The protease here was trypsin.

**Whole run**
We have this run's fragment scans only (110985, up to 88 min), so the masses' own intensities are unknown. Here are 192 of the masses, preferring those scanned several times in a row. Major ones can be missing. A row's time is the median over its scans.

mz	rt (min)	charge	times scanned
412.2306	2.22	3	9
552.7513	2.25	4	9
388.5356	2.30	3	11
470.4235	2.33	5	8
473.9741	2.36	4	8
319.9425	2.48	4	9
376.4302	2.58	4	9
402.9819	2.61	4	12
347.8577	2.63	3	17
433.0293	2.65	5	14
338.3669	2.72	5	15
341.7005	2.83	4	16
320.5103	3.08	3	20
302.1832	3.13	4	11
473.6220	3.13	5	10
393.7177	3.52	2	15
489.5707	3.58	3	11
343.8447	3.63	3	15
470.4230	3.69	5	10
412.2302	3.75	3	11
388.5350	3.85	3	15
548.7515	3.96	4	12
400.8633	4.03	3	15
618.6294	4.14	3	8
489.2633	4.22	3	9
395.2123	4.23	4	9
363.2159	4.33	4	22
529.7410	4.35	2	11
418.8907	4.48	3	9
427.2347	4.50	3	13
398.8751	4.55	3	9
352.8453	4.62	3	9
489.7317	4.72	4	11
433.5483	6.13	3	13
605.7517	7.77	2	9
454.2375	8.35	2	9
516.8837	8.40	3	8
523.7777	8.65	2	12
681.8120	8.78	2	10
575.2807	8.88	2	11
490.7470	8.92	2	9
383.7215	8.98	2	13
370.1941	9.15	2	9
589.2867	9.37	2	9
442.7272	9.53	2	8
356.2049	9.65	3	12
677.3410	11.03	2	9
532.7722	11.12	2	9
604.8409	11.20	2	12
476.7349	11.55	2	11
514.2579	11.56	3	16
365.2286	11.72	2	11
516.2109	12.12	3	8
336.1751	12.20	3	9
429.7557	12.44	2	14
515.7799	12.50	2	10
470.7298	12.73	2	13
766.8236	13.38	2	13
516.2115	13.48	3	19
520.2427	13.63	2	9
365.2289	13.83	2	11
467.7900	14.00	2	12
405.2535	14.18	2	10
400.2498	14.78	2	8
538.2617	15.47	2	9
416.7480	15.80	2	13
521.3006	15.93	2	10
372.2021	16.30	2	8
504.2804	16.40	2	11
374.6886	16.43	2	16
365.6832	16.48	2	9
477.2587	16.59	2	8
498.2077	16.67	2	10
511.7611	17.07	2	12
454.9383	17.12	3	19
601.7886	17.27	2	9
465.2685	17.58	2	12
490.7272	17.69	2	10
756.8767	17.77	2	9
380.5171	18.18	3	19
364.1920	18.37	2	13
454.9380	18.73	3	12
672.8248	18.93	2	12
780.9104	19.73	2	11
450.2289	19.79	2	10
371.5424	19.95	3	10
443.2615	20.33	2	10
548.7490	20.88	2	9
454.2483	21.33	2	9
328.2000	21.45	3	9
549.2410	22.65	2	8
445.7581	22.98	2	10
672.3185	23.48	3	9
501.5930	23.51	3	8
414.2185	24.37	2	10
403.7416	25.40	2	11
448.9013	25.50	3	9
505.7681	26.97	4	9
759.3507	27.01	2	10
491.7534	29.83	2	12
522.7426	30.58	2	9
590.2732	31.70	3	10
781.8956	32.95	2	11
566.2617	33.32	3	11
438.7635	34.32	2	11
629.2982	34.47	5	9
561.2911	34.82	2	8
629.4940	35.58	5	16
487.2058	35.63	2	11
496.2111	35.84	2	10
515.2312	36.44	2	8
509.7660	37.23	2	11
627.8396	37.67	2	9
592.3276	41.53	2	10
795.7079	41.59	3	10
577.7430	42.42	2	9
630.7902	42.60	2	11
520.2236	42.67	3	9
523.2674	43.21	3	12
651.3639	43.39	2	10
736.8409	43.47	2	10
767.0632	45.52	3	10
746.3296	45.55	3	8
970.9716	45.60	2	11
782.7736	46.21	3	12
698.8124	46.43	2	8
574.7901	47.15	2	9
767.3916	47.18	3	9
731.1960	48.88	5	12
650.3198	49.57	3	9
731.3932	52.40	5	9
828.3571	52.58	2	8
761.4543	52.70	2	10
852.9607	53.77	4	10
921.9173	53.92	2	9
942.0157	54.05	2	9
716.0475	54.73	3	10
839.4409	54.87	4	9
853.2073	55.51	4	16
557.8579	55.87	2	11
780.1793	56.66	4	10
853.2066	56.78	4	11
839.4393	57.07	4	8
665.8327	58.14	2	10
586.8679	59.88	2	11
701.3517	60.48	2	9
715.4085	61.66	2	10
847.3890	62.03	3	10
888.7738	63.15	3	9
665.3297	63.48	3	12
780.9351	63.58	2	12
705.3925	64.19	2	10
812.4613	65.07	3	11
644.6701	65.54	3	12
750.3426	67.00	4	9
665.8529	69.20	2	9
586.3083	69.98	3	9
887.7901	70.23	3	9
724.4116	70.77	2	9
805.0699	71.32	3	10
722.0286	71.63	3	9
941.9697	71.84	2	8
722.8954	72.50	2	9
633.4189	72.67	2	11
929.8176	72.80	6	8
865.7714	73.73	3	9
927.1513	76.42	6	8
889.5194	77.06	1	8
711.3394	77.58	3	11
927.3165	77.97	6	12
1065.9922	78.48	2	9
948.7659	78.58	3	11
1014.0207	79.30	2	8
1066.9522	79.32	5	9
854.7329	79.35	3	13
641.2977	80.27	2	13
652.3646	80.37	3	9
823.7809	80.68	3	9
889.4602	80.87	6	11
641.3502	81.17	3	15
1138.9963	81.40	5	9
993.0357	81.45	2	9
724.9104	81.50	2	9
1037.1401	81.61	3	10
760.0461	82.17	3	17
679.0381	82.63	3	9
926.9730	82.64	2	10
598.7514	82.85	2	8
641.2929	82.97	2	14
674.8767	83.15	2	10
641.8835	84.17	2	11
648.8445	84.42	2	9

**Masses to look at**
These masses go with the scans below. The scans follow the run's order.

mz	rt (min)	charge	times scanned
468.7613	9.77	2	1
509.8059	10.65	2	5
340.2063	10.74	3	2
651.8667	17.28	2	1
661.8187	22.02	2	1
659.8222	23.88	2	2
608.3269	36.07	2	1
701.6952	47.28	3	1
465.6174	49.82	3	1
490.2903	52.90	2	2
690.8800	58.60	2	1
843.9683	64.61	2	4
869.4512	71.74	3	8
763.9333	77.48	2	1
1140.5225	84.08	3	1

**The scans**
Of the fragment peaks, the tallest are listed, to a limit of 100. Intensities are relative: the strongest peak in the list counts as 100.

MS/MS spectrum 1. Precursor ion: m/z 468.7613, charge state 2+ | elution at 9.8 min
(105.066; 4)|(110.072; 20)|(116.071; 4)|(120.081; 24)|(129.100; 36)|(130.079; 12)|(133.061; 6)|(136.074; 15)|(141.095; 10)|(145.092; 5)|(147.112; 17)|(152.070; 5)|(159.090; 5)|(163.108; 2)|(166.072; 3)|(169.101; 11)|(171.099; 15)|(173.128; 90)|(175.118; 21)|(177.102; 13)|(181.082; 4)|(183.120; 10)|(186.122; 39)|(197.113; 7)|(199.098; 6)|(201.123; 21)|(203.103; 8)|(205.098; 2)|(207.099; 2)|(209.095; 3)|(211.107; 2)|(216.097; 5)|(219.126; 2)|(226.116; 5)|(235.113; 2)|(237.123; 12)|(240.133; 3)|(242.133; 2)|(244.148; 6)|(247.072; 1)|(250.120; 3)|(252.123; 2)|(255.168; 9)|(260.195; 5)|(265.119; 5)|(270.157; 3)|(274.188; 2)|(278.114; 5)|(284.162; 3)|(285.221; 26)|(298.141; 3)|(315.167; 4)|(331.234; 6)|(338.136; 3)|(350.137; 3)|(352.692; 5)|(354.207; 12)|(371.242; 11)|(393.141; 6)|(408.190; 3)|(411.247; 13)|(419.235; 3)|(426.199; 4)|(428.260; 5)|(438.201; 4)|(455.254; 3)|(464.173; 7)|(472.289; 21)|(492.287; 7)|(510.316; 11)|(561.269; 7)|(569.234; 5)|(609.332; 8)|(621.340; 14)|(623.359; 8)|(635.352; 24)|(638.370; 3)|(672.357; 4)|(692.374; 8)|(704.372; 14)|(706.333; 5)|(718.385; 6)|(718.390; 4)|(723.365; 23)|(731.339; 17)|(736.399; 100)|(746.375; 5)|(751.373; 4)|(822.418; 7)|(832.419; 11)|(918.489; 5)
Peak labels:
| m/z | ion |
|---|---|
| 175.118 | y1 |
| 274.188 | y2 |
| 371.242 | y3 |
| 472.289 | y4 |
| 635.352 | y5 |
| 736.399 | y6 |
| 201.123 | b2 |
| 718.390 | y6-H2O |
| 284.162 | b3-H2O |
| 173.128 | a2 |
| 136.074 | Y immonium |
Proposed peptide: SITYTPVR
Probability correct: 99%

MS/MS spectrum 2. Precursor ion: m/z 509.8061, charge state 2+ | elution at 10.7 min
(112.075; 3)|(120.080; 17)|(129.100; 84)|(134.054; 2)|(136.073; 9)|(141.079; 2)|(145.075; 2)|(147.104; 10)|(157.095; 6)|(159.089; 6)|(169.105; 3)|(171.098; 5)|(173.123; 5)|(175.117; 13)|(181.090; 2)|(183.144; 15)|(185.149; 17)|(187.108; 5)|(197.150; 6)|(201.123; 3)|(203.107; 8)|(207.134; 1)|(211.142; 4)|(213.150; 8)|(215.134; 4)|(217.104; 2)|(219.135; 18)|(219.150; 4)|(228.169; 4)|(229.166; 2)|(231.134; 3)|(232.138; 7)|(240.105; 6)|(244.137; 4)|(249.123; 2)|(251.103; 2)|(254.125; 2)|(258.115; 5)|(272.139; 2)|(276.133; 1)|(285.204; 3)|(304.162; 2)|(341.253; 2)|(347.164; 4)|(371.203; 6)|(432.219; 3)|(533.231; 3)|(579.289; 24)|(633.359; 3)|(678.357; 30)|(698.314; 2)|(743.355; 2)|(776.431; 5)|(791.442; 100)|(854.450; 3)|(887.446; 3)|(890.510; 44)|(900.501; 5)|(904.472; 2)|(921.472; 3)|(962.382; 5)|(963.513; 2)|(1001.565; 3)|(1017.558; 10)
Peak labels:
| m/z | ion |
|---|---|
| 175.117 | y1 |
| 304.162 | y2 |
| 432.219 | y3 |
| 579.289 | y4 |
| 678.357 | y5 |
| 791.442 | y6 |
| 890.510 | y7 |
| 228.169 | b2 |
| 341.253 | b3 |
| 211.142 | b2-NH3 |
| 276.133 | int FQ |
| 120.080 | F immonium |
Proposed peptide: KVLVFQER
Probability correct: 99%

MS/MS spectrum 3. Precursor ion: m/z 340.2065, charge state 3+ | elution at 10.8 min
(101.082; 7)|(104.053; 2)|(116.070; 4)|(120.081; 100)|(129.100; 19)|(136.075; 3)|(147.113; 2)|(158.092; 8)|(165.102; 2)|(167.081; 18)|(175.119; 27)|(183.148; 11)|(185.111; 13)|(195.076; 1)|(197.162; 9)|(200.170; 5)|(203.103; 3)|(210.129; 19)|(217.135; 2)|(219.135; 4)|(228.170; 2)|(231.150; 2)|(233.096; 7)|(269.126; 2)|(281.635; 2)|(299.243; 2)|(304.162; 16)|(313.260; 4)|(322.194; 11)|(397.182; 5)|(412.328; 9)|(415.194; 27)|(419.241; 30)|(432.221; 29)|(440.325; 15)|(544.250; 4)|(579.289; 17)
The same neutral mass as scan 2, in a different charge state and at about the same time. Recurring here: scan 2's b2, y1, y2, y3 and y4.
Peak labels:
| m/z | ion |
|---|---|
| 175.119 | y1 |
| 304.162 | y2 |
| 432.221 | y3 |
| 579.289 | y4 |
| 228.170 | b2 |
| 440.325 | b4 |
| 158.092 | y1-NH3 |
| 415.194 | y3-NH3 |
| 281.635 | y4-NH3^2+ |
| 313.260 | a3 |
| 412.328 | a4 |
| 120.081 | F immonium |
Proposed peptide: KVLVFQER
Probability correct: 99%

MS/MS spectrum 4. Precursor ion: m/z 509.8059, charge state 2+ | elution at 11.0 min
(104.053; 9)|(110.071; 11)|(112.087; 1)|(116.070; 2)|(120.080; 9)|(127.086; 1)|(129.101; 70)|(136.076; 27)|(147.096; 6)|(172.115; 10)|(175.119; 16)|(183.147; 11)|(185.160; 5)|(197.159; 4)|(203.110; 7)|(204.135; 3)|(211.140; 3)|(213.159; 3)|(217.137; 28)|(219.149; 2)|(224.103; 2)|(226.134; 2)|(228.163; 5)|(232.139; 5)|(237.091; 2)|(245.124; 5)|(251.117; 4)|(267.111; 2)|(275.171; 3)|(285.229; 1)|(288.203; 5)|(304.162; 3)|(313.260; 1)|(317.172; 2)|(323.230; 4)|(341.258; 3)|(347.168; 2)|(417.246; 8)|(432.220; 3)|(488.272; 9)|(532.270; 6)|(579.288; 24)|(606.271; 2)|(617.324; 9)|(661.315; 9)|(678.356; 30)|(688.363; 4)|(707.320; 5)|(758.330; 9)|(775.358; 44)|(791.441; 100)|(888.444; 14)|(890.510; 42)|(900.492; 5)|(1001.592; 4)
Same precursor as scan 2 and at about the same time. Recurring here: scan 2's b3, y1, y2, y3, y4, y5, y6 and y7.
Peak labels:
| m/z | ion |
|---|---|
| 175.119 | y1 |
| 304.162 | y2 |
| 432.220 | y3 |
| 579.288 | y4 |
| 678.356 | y5 |
| 791.441 | y6 |
| 890.510 | y7 |
| 341.258 | b3 |
| 313.260 | a3 |
| 112.087 | R-NH3 immonium |
| 120.080 | F immonium |
Proposed peptide: KVLVFQER
Probability correct: 99%

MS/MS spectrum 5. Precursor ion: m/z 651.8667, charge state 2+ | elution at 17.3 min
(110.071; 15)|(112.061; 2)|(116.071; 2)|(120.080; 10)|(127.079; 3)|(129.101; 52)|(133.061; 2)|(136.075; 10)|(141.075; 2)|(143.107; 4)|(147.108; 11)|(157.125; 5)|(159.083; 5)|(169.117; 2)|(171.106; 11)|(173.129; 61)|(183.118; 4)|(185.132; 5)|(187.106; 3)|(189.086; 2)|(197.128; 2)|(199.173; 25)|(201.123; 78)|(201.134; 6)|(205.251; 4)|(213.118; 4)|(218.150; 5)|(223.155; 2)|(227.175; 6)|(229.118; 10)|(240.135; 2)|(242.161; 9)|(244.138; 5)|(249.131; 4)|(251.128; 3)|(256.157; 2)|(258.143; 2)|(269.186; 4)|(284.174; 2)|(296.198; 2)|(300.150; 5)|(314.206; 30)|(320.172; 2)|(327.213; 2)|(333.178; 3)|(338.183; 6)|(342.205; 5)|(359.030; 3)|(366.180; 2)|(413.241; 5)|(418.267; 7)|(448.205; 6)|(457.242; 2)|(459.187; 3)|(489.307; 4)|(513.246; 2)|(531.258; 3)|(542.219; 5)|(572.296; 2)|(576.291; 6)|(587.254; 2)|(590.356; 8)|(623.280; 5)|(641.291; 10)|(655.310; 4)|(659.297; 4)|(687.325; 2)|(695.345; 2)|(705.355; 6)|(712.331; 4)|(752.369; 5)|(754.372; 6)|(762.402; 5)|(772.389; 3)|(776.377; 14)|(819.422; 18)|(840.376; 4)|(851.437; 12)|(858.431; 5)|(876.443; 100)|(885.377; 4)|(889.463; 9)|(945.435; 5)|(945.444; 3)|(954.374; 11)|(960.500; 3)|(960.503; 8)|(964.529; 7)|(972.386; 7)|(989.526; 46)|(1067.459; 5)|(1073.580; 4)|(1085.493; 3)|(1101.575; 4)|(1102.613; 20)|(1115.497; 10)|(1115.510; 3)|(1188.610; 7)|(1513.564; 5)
Peak labels: none made
Proposed peptide: not identified

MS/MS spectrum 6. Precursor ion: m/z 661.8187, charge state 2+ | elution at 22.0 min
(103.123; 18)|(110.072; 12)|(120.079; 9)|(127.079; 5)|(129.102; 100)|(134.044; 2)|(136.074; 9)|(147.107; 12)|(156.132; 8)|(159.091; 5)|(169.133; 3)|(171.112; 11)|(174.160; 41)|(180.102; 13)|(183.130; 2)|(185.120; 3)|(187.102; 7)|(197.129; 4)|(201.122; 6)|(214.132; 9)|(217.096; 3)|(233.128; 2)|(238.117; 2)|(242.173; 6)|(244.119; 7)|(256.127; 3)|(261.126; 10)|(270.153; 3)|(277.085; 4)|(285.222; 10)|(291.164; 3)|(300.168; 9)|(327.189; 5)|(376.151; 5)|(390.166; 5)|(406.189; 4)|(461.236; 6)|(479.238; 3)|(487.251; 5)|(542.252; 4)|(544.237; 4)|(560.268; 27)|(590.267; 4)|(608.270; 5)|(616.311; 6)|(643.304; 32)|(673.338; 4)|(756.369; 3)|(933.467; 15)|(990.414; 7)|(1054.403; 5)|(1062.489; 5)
Peak labels:
| m/z | ion |
|---|---|
| 291.164 | y3 |
| 406.189 | y4 |
| 560.268 | y6 |
| 673.338 | y7 |
| 933.467 | y9 |
| 1062.489 | y10 |
| 261.126 | b2 |
| 390.166 | b3 |
| 129.102 | y1-H2O |
| 542.252 | y6-H2O |
| 197.129 | b2-CH4SO |
| 233.128 | a2 |
| 136.074 | Y immonium |
Proposed peptide: IM[Oxidation]EPYLPGN[Deamidated]GSK
Probability correct: 75%

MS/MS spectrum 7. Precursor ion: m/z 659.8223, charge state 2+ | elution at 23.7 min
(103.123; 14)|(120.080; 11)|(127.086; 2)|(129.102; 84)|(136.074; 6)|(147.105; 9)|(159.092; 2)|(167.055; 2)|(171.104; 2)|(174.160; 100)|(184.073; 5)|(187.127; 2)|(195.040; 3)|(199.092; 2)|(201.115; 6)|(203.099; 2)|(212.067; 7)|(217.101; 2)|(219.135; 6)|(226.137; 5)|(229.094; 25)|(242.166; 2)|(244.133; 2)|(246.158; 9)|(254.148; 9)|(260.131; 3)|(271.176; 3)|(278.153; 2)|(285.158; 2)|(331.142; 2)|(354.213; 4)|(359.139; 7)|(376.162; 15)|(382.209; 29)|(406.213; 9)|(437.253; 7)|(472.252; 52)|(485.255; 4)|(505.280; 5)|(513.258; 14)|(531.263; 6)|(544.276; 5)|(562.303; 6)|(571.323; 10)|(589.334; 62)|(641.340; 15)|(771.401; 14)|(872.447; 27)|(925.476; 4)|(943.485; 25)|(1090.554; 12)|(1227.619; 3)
Peak labels:
| m/z | ion |
|---|---|
| 246.158 | y2 |
| 472.252 | y4 |
| 771.401 | y7 |
| 872.447 | y8 |
| 943.485 | y9 |
| 1090.554 | y10 |
| 229.094 | b2 |
| 376.162 | b3 |
| 925.476 | y9-H2O |
| 212.067 | b2-NH3 |
| 359.139 | b3-NH3 |
| 120.080 | F immonium |
Proposed peptide: NNFATIADPEAR
Probability correct: 99%

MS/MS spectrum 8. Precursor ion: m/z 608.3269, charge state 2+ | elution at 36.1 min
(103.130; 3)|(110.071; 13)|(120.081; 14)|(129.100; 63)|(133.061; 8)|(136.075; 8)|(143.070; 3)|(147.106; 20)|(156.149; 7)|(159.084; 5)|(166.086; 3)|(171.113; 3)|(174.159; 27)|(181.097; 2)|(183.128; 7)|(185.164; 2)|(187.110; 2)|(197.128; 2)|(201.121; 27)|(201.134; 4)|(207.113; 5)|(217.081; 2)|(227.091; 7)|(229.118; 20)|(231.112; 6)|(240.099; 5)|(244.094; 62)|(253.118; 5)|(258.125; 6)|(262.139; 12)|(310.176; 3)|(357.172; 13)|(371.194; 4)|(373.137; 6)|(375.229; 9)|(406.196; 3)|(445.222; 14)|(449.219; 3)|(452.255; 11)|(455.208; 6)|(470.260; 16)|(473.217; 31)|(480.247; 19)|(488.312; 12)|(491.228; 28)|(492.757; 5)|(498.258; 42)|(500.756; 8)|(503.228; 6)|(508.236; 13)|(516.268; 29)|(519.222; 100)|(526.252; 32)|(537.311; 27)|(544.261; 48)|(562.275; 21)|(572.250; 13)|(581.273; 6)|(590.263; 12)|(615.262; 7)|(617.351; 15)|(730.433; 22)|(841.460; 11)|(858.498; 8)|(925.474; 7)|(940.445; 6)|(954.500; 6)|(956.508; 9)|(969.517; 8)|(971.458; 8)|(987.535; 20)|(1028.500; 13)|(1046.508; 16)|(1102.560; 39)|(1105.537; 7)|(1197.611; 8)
Peak labels:
| m/z | ion |
|---|---|
| 262.139 | y2 |
| 488.312 | y4 |
| 617.351 | y5 |
| 730.433 | y6 |
| 858.498 | y7 |
| 987.535 | y8 |
| 1102.560 | y9 |
| 229.118 | b2 |
| 841.460 | y7-NH3 |
| 969.517 | y8-H2O |
| 201.121 | a2 |
Proposed peptide: IDEQLELLDK
Probability correct: 99%

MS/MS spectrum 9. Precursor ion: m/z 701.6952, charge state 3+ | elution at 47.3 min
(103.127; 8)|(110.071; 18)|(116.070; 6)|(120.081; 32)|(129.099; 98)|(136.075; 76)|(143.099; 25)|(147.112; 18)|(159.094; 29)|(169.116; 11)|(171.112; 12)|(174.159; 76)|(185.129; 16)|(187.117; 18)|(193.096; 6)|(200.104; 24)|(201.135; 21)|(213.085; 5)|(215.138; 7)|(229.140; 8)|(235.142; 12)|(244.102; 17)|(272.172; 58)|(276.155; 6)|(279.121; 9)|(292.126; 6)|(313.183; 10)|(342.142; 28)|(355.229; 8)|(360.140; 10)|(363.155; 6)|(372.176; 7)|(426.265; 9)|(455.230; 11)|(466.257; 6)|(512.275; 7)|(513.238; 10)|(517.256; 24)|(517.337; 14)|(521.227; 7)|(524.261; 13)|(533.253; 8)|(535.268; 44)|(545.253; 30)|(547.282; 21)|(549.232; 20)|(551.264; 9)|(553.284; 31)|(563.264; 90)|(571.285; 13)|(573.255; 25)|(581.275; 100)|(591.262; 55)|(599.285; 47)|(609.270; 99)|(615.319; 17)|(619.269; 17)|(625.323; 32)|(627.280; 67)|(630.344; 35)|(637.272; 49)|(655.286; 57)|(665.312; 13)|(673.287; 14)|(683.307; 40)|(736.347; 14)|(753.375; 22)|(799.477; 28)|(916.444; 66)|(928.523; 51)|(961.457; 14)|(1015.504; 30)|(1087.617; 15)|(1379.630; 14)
Peak labels:
| m/z | ion |
|---|---|
| 147.112 | y1 |
| 276.155 | y2 |
| 625.323 | y5 |
| 753.375 | y6 |
| 916.444 | y7 |
| 1015.504 | y8 |
| 1379.630 | y12 |
| 200.104 | b2 |
| 736.347 | y6-NH3 |
| 581.275 | y9-NH3^2+ |
| 120.081 | F immonium |
| 136.075 | Y immonium |
Proposed peptide: AQALAVAVGSGYVYQTTFEK
Probability correct: 90%

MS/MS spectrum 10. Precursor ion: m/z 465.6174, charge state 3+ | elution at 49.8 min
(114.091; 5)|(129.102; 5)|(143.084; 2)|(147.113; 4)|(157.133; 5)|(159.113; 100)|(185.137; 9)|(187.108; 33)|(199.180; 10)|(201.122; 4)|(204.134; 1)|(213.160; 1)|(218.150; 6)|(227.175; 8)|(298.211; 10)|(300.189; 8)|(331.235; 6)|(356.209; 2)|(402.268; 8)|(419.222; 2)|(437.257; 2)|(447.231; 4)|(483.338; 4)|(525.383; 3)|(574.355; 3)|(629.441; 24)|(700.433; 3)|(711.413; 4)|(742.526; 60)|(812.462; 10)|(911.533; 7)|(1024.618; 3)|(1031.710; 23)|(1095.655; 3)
Peak labels:
| m/z | ion |
|---|---|
| 147.113 | y1 |
| 204.134 | y2 |
| 574.355 | y6 |
| 711.413 | y7 |
| 356.209 | y7^2+ |
| 812.462 | y8 |
| 911.533 | y9 |
| 1024.618 | y10 |
| 1095.655 | y11 |
| 187.108 | b2 |
| 300.189 | b3 |
| 129.102 | y1-H2O |
| 159.113 | a2 |
| 199.180 | int IL-CO |
| 201.122 | int VT |
| 213.160 | int VI |
| 227.175 | int IL |
| 298.211 | int IAI |
Proposed peptide: SVIAIVTHGILSGK
Probability correct: 99%

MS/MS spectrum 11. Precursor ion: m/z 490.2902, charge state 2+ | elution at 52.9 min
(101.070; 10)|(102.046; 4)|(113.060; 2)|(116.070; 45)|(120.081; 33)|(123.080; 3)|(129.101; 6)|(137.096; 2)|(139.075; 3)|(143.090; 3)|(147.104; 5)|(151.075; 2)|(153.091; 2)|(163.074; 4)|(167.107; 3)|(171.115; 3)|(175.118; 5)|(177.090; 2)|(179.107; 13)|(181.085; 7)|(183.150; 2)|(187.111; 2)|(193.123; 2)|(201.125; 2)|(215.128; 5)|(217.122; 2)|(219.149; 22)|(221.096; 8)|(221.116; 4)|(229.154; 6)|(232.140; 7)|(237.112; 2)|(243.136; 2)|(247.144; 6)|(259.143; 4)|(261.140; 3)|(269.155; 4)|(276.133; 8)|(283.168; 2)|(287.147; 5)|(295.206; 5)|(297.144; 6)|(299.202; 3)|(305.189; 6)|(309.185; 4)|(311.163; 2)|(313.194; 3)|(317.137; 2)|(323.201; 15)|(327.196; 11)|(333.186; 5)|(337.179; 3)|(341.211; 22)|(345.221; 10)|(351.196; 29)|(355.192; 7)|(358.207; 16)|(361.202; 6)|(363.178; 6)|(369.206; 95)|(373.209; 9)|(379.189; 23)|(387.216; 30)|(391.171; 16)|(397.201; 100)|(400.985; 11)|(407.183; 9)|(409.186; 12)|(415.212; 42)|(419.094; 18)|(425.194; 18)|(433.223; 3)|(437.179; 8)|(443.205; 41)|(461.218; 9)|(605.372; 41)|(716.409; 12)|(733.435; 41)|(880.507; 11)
Peak labels:
| m/z | ion |
|---|---|
| 175.118 | y1 |
| 232.140 | y2 |
| 345.221 | y3 |
| 605.372 | y5 |
| 733.435 | y6 |
| 880.507 | y7 |
| 247.144 | b2 |
| 716.409 | y6-NH3 |
| 219.149 | a2 |
| 101.070 | Q immonium |
| 120.081 | F immonium |
Proposed peptide: VFQFLLGR
Probability correct: 99%

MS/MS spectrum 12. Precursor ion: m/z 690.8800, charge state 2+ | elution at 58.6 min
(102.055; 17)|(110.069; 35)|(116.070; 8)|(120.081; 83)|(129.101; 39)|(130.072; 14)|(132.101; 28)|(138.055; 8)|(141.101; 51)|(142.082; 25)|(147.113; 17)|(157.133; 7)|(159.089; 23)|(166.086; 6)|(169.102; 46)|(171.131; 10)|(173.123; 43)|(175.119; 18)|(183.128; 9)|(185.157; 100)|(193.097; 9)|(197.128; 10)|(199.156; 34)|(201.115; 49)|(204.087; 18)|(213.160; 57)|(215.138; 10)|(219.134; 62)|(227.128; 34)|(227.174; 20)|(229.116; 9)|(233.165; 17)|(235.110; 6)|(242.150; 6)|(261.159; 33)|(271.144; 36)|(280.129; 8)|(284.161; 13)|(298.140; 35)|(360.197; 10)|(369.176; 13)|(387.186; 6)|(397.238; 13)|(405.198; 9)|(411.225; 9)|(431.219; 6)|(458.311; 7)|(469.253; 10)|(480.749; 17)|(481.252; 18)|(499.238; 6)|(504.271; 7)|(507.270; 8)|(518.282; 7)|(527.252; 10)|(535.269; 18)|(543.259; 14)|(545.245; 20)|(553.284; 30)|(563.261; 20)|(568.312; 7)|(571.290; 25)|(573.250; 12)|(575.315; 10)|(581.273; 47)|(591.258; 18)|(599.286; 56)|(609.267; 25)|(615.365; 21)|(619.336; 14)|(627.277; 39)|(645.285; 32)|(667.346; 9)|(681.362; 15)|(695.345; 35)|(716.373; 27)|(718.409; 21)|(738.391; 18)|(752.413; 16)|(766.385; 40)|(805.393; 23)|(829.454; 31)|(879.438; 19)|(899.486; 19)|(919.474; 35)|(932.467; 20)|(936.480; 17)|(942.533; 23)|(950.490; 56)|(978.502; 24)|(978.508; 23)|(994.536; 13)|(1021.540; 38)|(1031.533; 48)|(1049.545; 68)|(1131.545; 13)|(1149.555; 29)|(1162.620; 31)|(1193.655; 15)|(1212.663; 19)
Peak labels:
| m/z | ion |
|---|---|
| 132.101 | y1 |
| 219.134 | y2 |
| 615.365 | y6 |
| 899.486 | y8 |
| 1212.663 | y11 |
| 298.140 | b3 |
| 369.176 | b4 |
| 766.385 | b7 |
| 950.490 | b9 |
| 1049.545 | b10 |
| 1162.620 | b11 |
| 280.129 | b3-H2O |
| 932.467 | b9-H2O |
| 1031.533 | b10-H2O |
| 141.101 | a2 |
| 738.391 | a7 |
| 1021.540 | a10 |
| 284.161 | int PSV |
| 411.225 | int PEAL |
| 469.253 | int ALFH |
| 695.345 | int PEALFH |
| 102.055 | E immonium |
| 110.069 | H immonium |
| 120.081 | F immonium |
Proposed peptide: APEALFHPSVLSL
Probability correct: 99%

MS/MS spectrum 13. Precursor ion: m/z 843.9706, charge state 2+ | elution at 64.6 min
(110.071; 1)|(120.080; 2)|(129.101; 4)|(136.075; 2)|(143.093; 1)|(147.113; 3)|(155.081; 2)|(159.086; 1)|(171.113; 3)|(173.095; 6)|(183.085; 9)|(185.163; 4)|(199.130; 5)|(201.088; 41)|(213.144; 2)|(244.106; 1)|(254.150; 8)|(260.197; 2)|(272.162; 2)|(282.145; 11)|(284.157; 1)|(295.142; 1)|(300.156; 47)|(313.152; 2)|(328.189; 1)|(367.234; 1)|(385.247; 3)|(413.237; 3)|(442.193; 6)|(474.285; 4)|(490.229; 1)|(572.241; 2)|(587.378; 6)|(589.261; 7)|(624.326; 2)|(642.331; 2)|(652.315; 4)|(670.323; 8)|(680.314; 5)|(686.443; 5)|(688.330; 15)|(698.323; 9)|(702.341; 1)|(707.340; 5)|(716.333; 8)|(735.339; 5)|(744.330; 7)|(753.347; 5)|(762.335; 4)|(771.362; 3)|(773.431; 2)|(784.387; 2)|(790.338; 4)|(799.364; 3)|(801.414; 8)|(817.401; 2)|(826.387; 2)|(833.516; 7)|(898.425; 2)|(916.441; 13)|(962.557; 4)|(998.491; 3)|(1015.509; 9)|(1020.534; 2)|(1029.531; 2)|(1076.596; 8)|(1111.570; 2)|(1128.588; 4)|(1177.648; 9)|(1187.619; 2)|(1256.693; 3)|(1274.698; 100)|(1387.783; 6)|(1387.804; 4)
Peak labels:
| m/z | ion |
|---|---|
| 147.113 | y1 |
| 260.197 | y2 |
| 474.285 | y4 |
| 587.378 | y5 |
| 686.443 | y6 |
| 833.516 | y7 |
| 962.557 | y8 |
| 1076.596 | y9 |
| 1177.648 | y10 |
| 1274.698 | y11 |
| 1387.783 | y12 |
| 201.088 | b2 |
| 300.156 | b3 |
| 413.237 | b4 |
| 129.101 | y1-H2O |
| 1256.693 | y11-H2O |
| 282.145 | b3-H2O |
| 173.095 | a2 |
| 272.162 | a3 |
| 385.247 | a4 |
| 171.113 | int AV |
| 295.142 | int PTN-H2O |
| 313.152 | int PTN |
| 328.189 | int VID |
| 442.193 | int PTNE |
| 490.229 | int NEFV |
| 589.261 | int PTNEF |
| 688.330 | int PTNEFV |
| 120.080 | F immonium |
Proposed peptide: EAVIPTNEFVIDVIK
Probability correct: 99%

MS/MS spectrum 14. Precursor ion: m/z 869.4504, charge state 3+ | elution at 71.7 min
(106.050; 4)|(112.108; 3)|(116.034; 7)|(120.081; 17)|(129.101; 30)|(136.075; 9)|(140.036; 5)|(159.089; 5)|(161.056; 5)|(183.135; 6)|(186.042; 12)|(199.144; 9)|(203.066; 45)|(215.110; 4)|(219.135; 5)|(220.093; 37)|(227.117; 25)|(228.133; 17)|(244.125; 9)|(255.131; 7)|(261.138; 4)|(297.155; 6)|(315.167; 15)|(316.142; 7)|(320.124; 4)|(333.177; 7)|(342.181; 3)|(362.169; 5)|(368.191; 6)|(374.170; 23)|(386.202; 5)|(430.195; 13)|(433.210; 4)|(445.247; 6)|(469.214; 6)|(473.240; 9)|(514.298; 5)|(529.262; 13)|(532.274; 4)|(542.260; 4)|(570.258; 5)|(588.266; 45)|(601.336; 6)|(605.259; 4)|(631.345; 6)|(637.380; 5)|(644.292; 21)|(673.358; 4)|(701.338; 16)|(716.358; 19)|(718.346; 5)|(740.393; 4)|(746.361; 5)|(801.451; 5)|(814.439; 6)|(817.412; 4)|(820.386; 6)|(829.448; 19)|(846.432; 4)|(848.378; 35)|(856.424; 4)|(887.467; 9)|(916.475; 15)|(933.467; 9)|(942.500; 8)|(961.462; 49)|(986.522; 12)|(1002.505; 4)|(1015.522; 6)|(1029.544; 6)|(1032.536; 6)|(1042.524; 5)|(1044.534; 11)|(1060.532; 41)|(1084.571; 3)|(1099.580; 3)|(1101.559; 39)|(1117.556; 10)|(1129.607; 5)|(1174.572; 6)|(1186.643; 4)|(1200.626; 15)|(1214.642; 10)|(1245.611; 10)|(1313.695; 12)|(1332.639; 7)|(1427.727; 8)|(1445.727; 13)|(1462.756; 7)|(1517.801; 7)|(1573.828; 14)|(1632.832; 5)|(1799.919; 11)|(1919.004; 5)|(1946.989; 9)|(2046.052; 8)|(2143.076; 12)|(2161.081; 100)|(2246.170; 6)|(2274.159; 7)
Peak labels:
| m/z | ion |
|---|---|
| 106.050 | y1 |
| 220.093 | y2 |
| 333.177 | y3 |
| 315.167 | b3 |
| 430.195 | b4 |
| 529.262 | b5 |
| 644.292 | b6 |
| 848.378 | b8 |
| 961.462 | b9 |
| 1060.532 | b10 |
| 1117.556 | b11 |
| 1174.572 | b12 |
| 1245.611 | b13 |
| 1332.639 | b14 |
| 1445.727 | b15 |
| 1573.828 | b16 |
| 1799.919 | b18 |
| 1946.989 | b19 |
| 2046.052 | b20 |
| 2161.081 | b21 |
| 2274.159 | b22 |
| 203.066 | y2-NH3 |
| 814.439 | y16-H2O^2+ |
| 297.155 | b3-H2O |
| 1042.524 | b10-H2O |
| 1427.727 | b15-H2O |
| 2143.076 | b21-H2O |
| 820.386 | a8 |
| 933.467 | a9 |
| 1032.536 | a10 |
| 2246.170 | a22 |
| 228.133 | int IN |
| 320.124 | int DGF |
| 362.169 | int FVD |
| 374.170 | int PEF |
| 433.210 | int DGFL |
| 473.240 | int PEFV |
| 588.266 | int PEFVD |
| 120.081 | F immonium |
Proposed peptide: DKADVDGFLVGGASLKPEFVDIINS
Probability correct: 99%

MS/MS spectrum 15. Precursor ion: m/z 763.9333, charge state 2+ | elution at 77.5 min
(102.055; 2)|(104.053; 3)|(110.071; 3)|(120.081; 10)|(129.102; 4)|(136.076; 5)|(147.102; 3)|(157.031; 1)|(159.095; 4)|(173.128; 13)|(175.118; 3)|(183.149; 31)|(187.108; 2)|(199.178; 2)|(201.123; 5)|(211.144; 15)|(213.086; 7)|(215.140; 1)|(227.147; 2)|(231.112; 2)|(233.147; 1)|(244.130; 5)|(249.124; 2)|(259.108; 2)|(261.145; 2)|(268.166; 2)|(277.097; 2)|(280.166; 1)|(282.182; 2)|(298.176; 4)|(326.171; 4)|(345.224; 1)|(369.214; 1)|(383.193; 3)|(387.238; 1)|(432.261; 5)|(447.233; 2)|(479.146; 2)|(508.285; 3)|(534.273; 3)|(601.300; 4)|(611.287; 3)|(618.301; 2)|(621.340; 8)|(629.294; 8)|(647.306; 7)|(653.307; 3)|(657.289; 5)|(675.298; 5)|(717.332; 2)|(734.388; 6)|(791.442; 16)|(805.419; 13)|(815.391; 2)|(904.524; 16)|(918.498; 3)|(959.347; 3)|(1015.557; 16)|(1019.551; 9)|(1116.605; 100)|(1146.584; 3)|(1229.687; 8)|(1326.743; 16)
Peak labels:
| m/z | ion |
|---|---|
| 175.118 | y1 |
| 345.224 | y3 |
| 621.340 | y5 |
| 791.442 | y7 |
| 904.524 | y8 |
| 1019.551 | y9 |
| 1116.605 | y10 |
| 1229.687 | y11 |
| 1326.743 | y12 |
| 201.123 | b2 |
| 298.176 | b3 |
| 280.166 | b3-H2O |
| 173.128 | a2 |
| 183.149 | int IP-CO |
| 211.144 | int IP |
| 213.086 | int PD |
| 326.171 | int LPD |
| 383.193 | int PDLG |
| 102.055 | E immonium |
| 120.081 | F immonium |
Proposed peptide: SIPLPDLGIFEAVR
Probability correct: 99%

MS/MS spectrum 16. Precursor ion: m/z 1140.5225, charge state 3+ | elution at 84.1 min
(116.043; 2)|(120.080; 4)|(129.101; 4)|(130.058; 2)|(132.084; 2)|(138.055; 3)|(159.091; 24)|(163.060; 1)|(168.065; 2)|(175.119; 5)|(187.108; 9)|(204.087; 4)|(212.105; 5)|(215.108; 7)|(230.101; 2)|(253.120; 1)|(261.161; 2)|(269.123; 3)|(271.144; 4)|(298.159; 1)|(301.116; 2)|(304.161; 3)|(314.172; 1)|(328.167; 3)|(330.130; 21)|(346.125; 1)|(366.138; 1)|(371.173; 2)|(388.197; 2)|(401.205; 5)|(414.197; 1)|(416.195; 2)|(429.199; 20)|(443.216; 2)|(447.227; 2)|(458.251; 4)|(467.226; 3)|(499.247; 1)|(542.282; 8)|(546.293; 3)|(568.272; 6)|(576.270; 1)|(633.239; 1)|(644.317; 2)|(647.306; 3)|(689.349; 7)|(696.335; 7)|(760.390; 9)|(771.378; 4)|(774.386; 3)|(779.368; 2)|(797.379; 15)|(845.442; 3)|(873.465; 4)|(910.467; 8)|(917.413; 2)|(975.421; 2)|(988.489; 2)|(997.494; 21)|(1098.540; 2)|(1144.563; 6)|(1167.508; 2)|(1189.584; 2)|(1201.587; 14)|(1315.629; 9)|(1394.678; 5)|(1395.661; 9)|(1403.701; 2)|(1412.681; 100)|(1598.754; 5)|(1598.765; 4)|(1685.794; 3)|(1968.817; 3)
Peak labels:
| m/z | ion |
|---|---|
| 175.119 | y1 |
| 304.161 | y2 |
| 467.226 | y3 |
| 568.272 | y4 |
| 696.335 | y5 |
| 797.379 | y6 |
| 910.467 | y7 |
| 997.494 | y8 |
| 499.247 | y8^2+ |
| 1144.563 | y9 |
| 1201.587 | y10 |
| 1315.629 | y11 |
| 1412.681 | y12 |
| 1598.754 | y13 |
| 1685.794 | y14 |
| 330.130 | b3 |
| 429.199 | b4 |
| 542.282 | b5 |
| 689.349 | b6 |
| 760.390 | b7 |
| 873.465 | b8 |
| 1189.584 | b11 |
| 779.368 | y6-H2O |
| 447.227 | y7-NH3^2+ |
| 1394.678 | y12-H2O |
| 1395.661 | y12-NH3 |
| 187.108 | a2 |
| 401.205 | a4 |
| 212.105 | int PN |
| 261.161 | int IF |
| 269.123 | int PNG |
| 314.172 | int VDV |
| 346.125 | int DTE |
| 371.173 | int SWP |
| 414.197 | int ALDN |
| 416.195 | int PNGF |
| 120.080 | F immonium |
| 159.091 | W immonium |
Proposed peptide: DVDVIFALDNSADTEESWPNGFSLTQTYER
Probability correct: 99%

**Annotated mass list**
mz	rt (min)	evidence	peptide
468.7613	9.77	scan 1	SITYTPVR
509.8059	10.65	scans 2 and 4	KVLVFQER
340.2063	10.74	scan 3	KVLVFQER
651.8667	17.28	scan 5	unknown
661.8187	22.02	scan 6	IM[Oxidation]EPYLPGN[Deamidated]GSK (uncertain)
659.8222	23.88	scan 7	NNFATIADPEAR
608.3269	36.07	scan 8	IDEQLELLDK
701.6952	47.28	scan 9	AQALAVAVGSGYVYQTTFEK
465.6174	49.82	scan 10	SVIAIVTHGILSGK
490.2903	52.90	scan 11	VFQFLLGR
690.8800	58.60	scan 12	APEALFHPSVLSL
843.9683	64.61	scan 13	EAVIPTNEFVIDVIK
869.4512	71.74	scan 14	DKADVDGFLVGGASLKPEFVDIINS
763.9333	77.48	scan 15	SIPLPDLGIFEAVR
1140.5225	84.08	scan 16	DVDVIFALDNSADTEESWPNGFSLTQTYER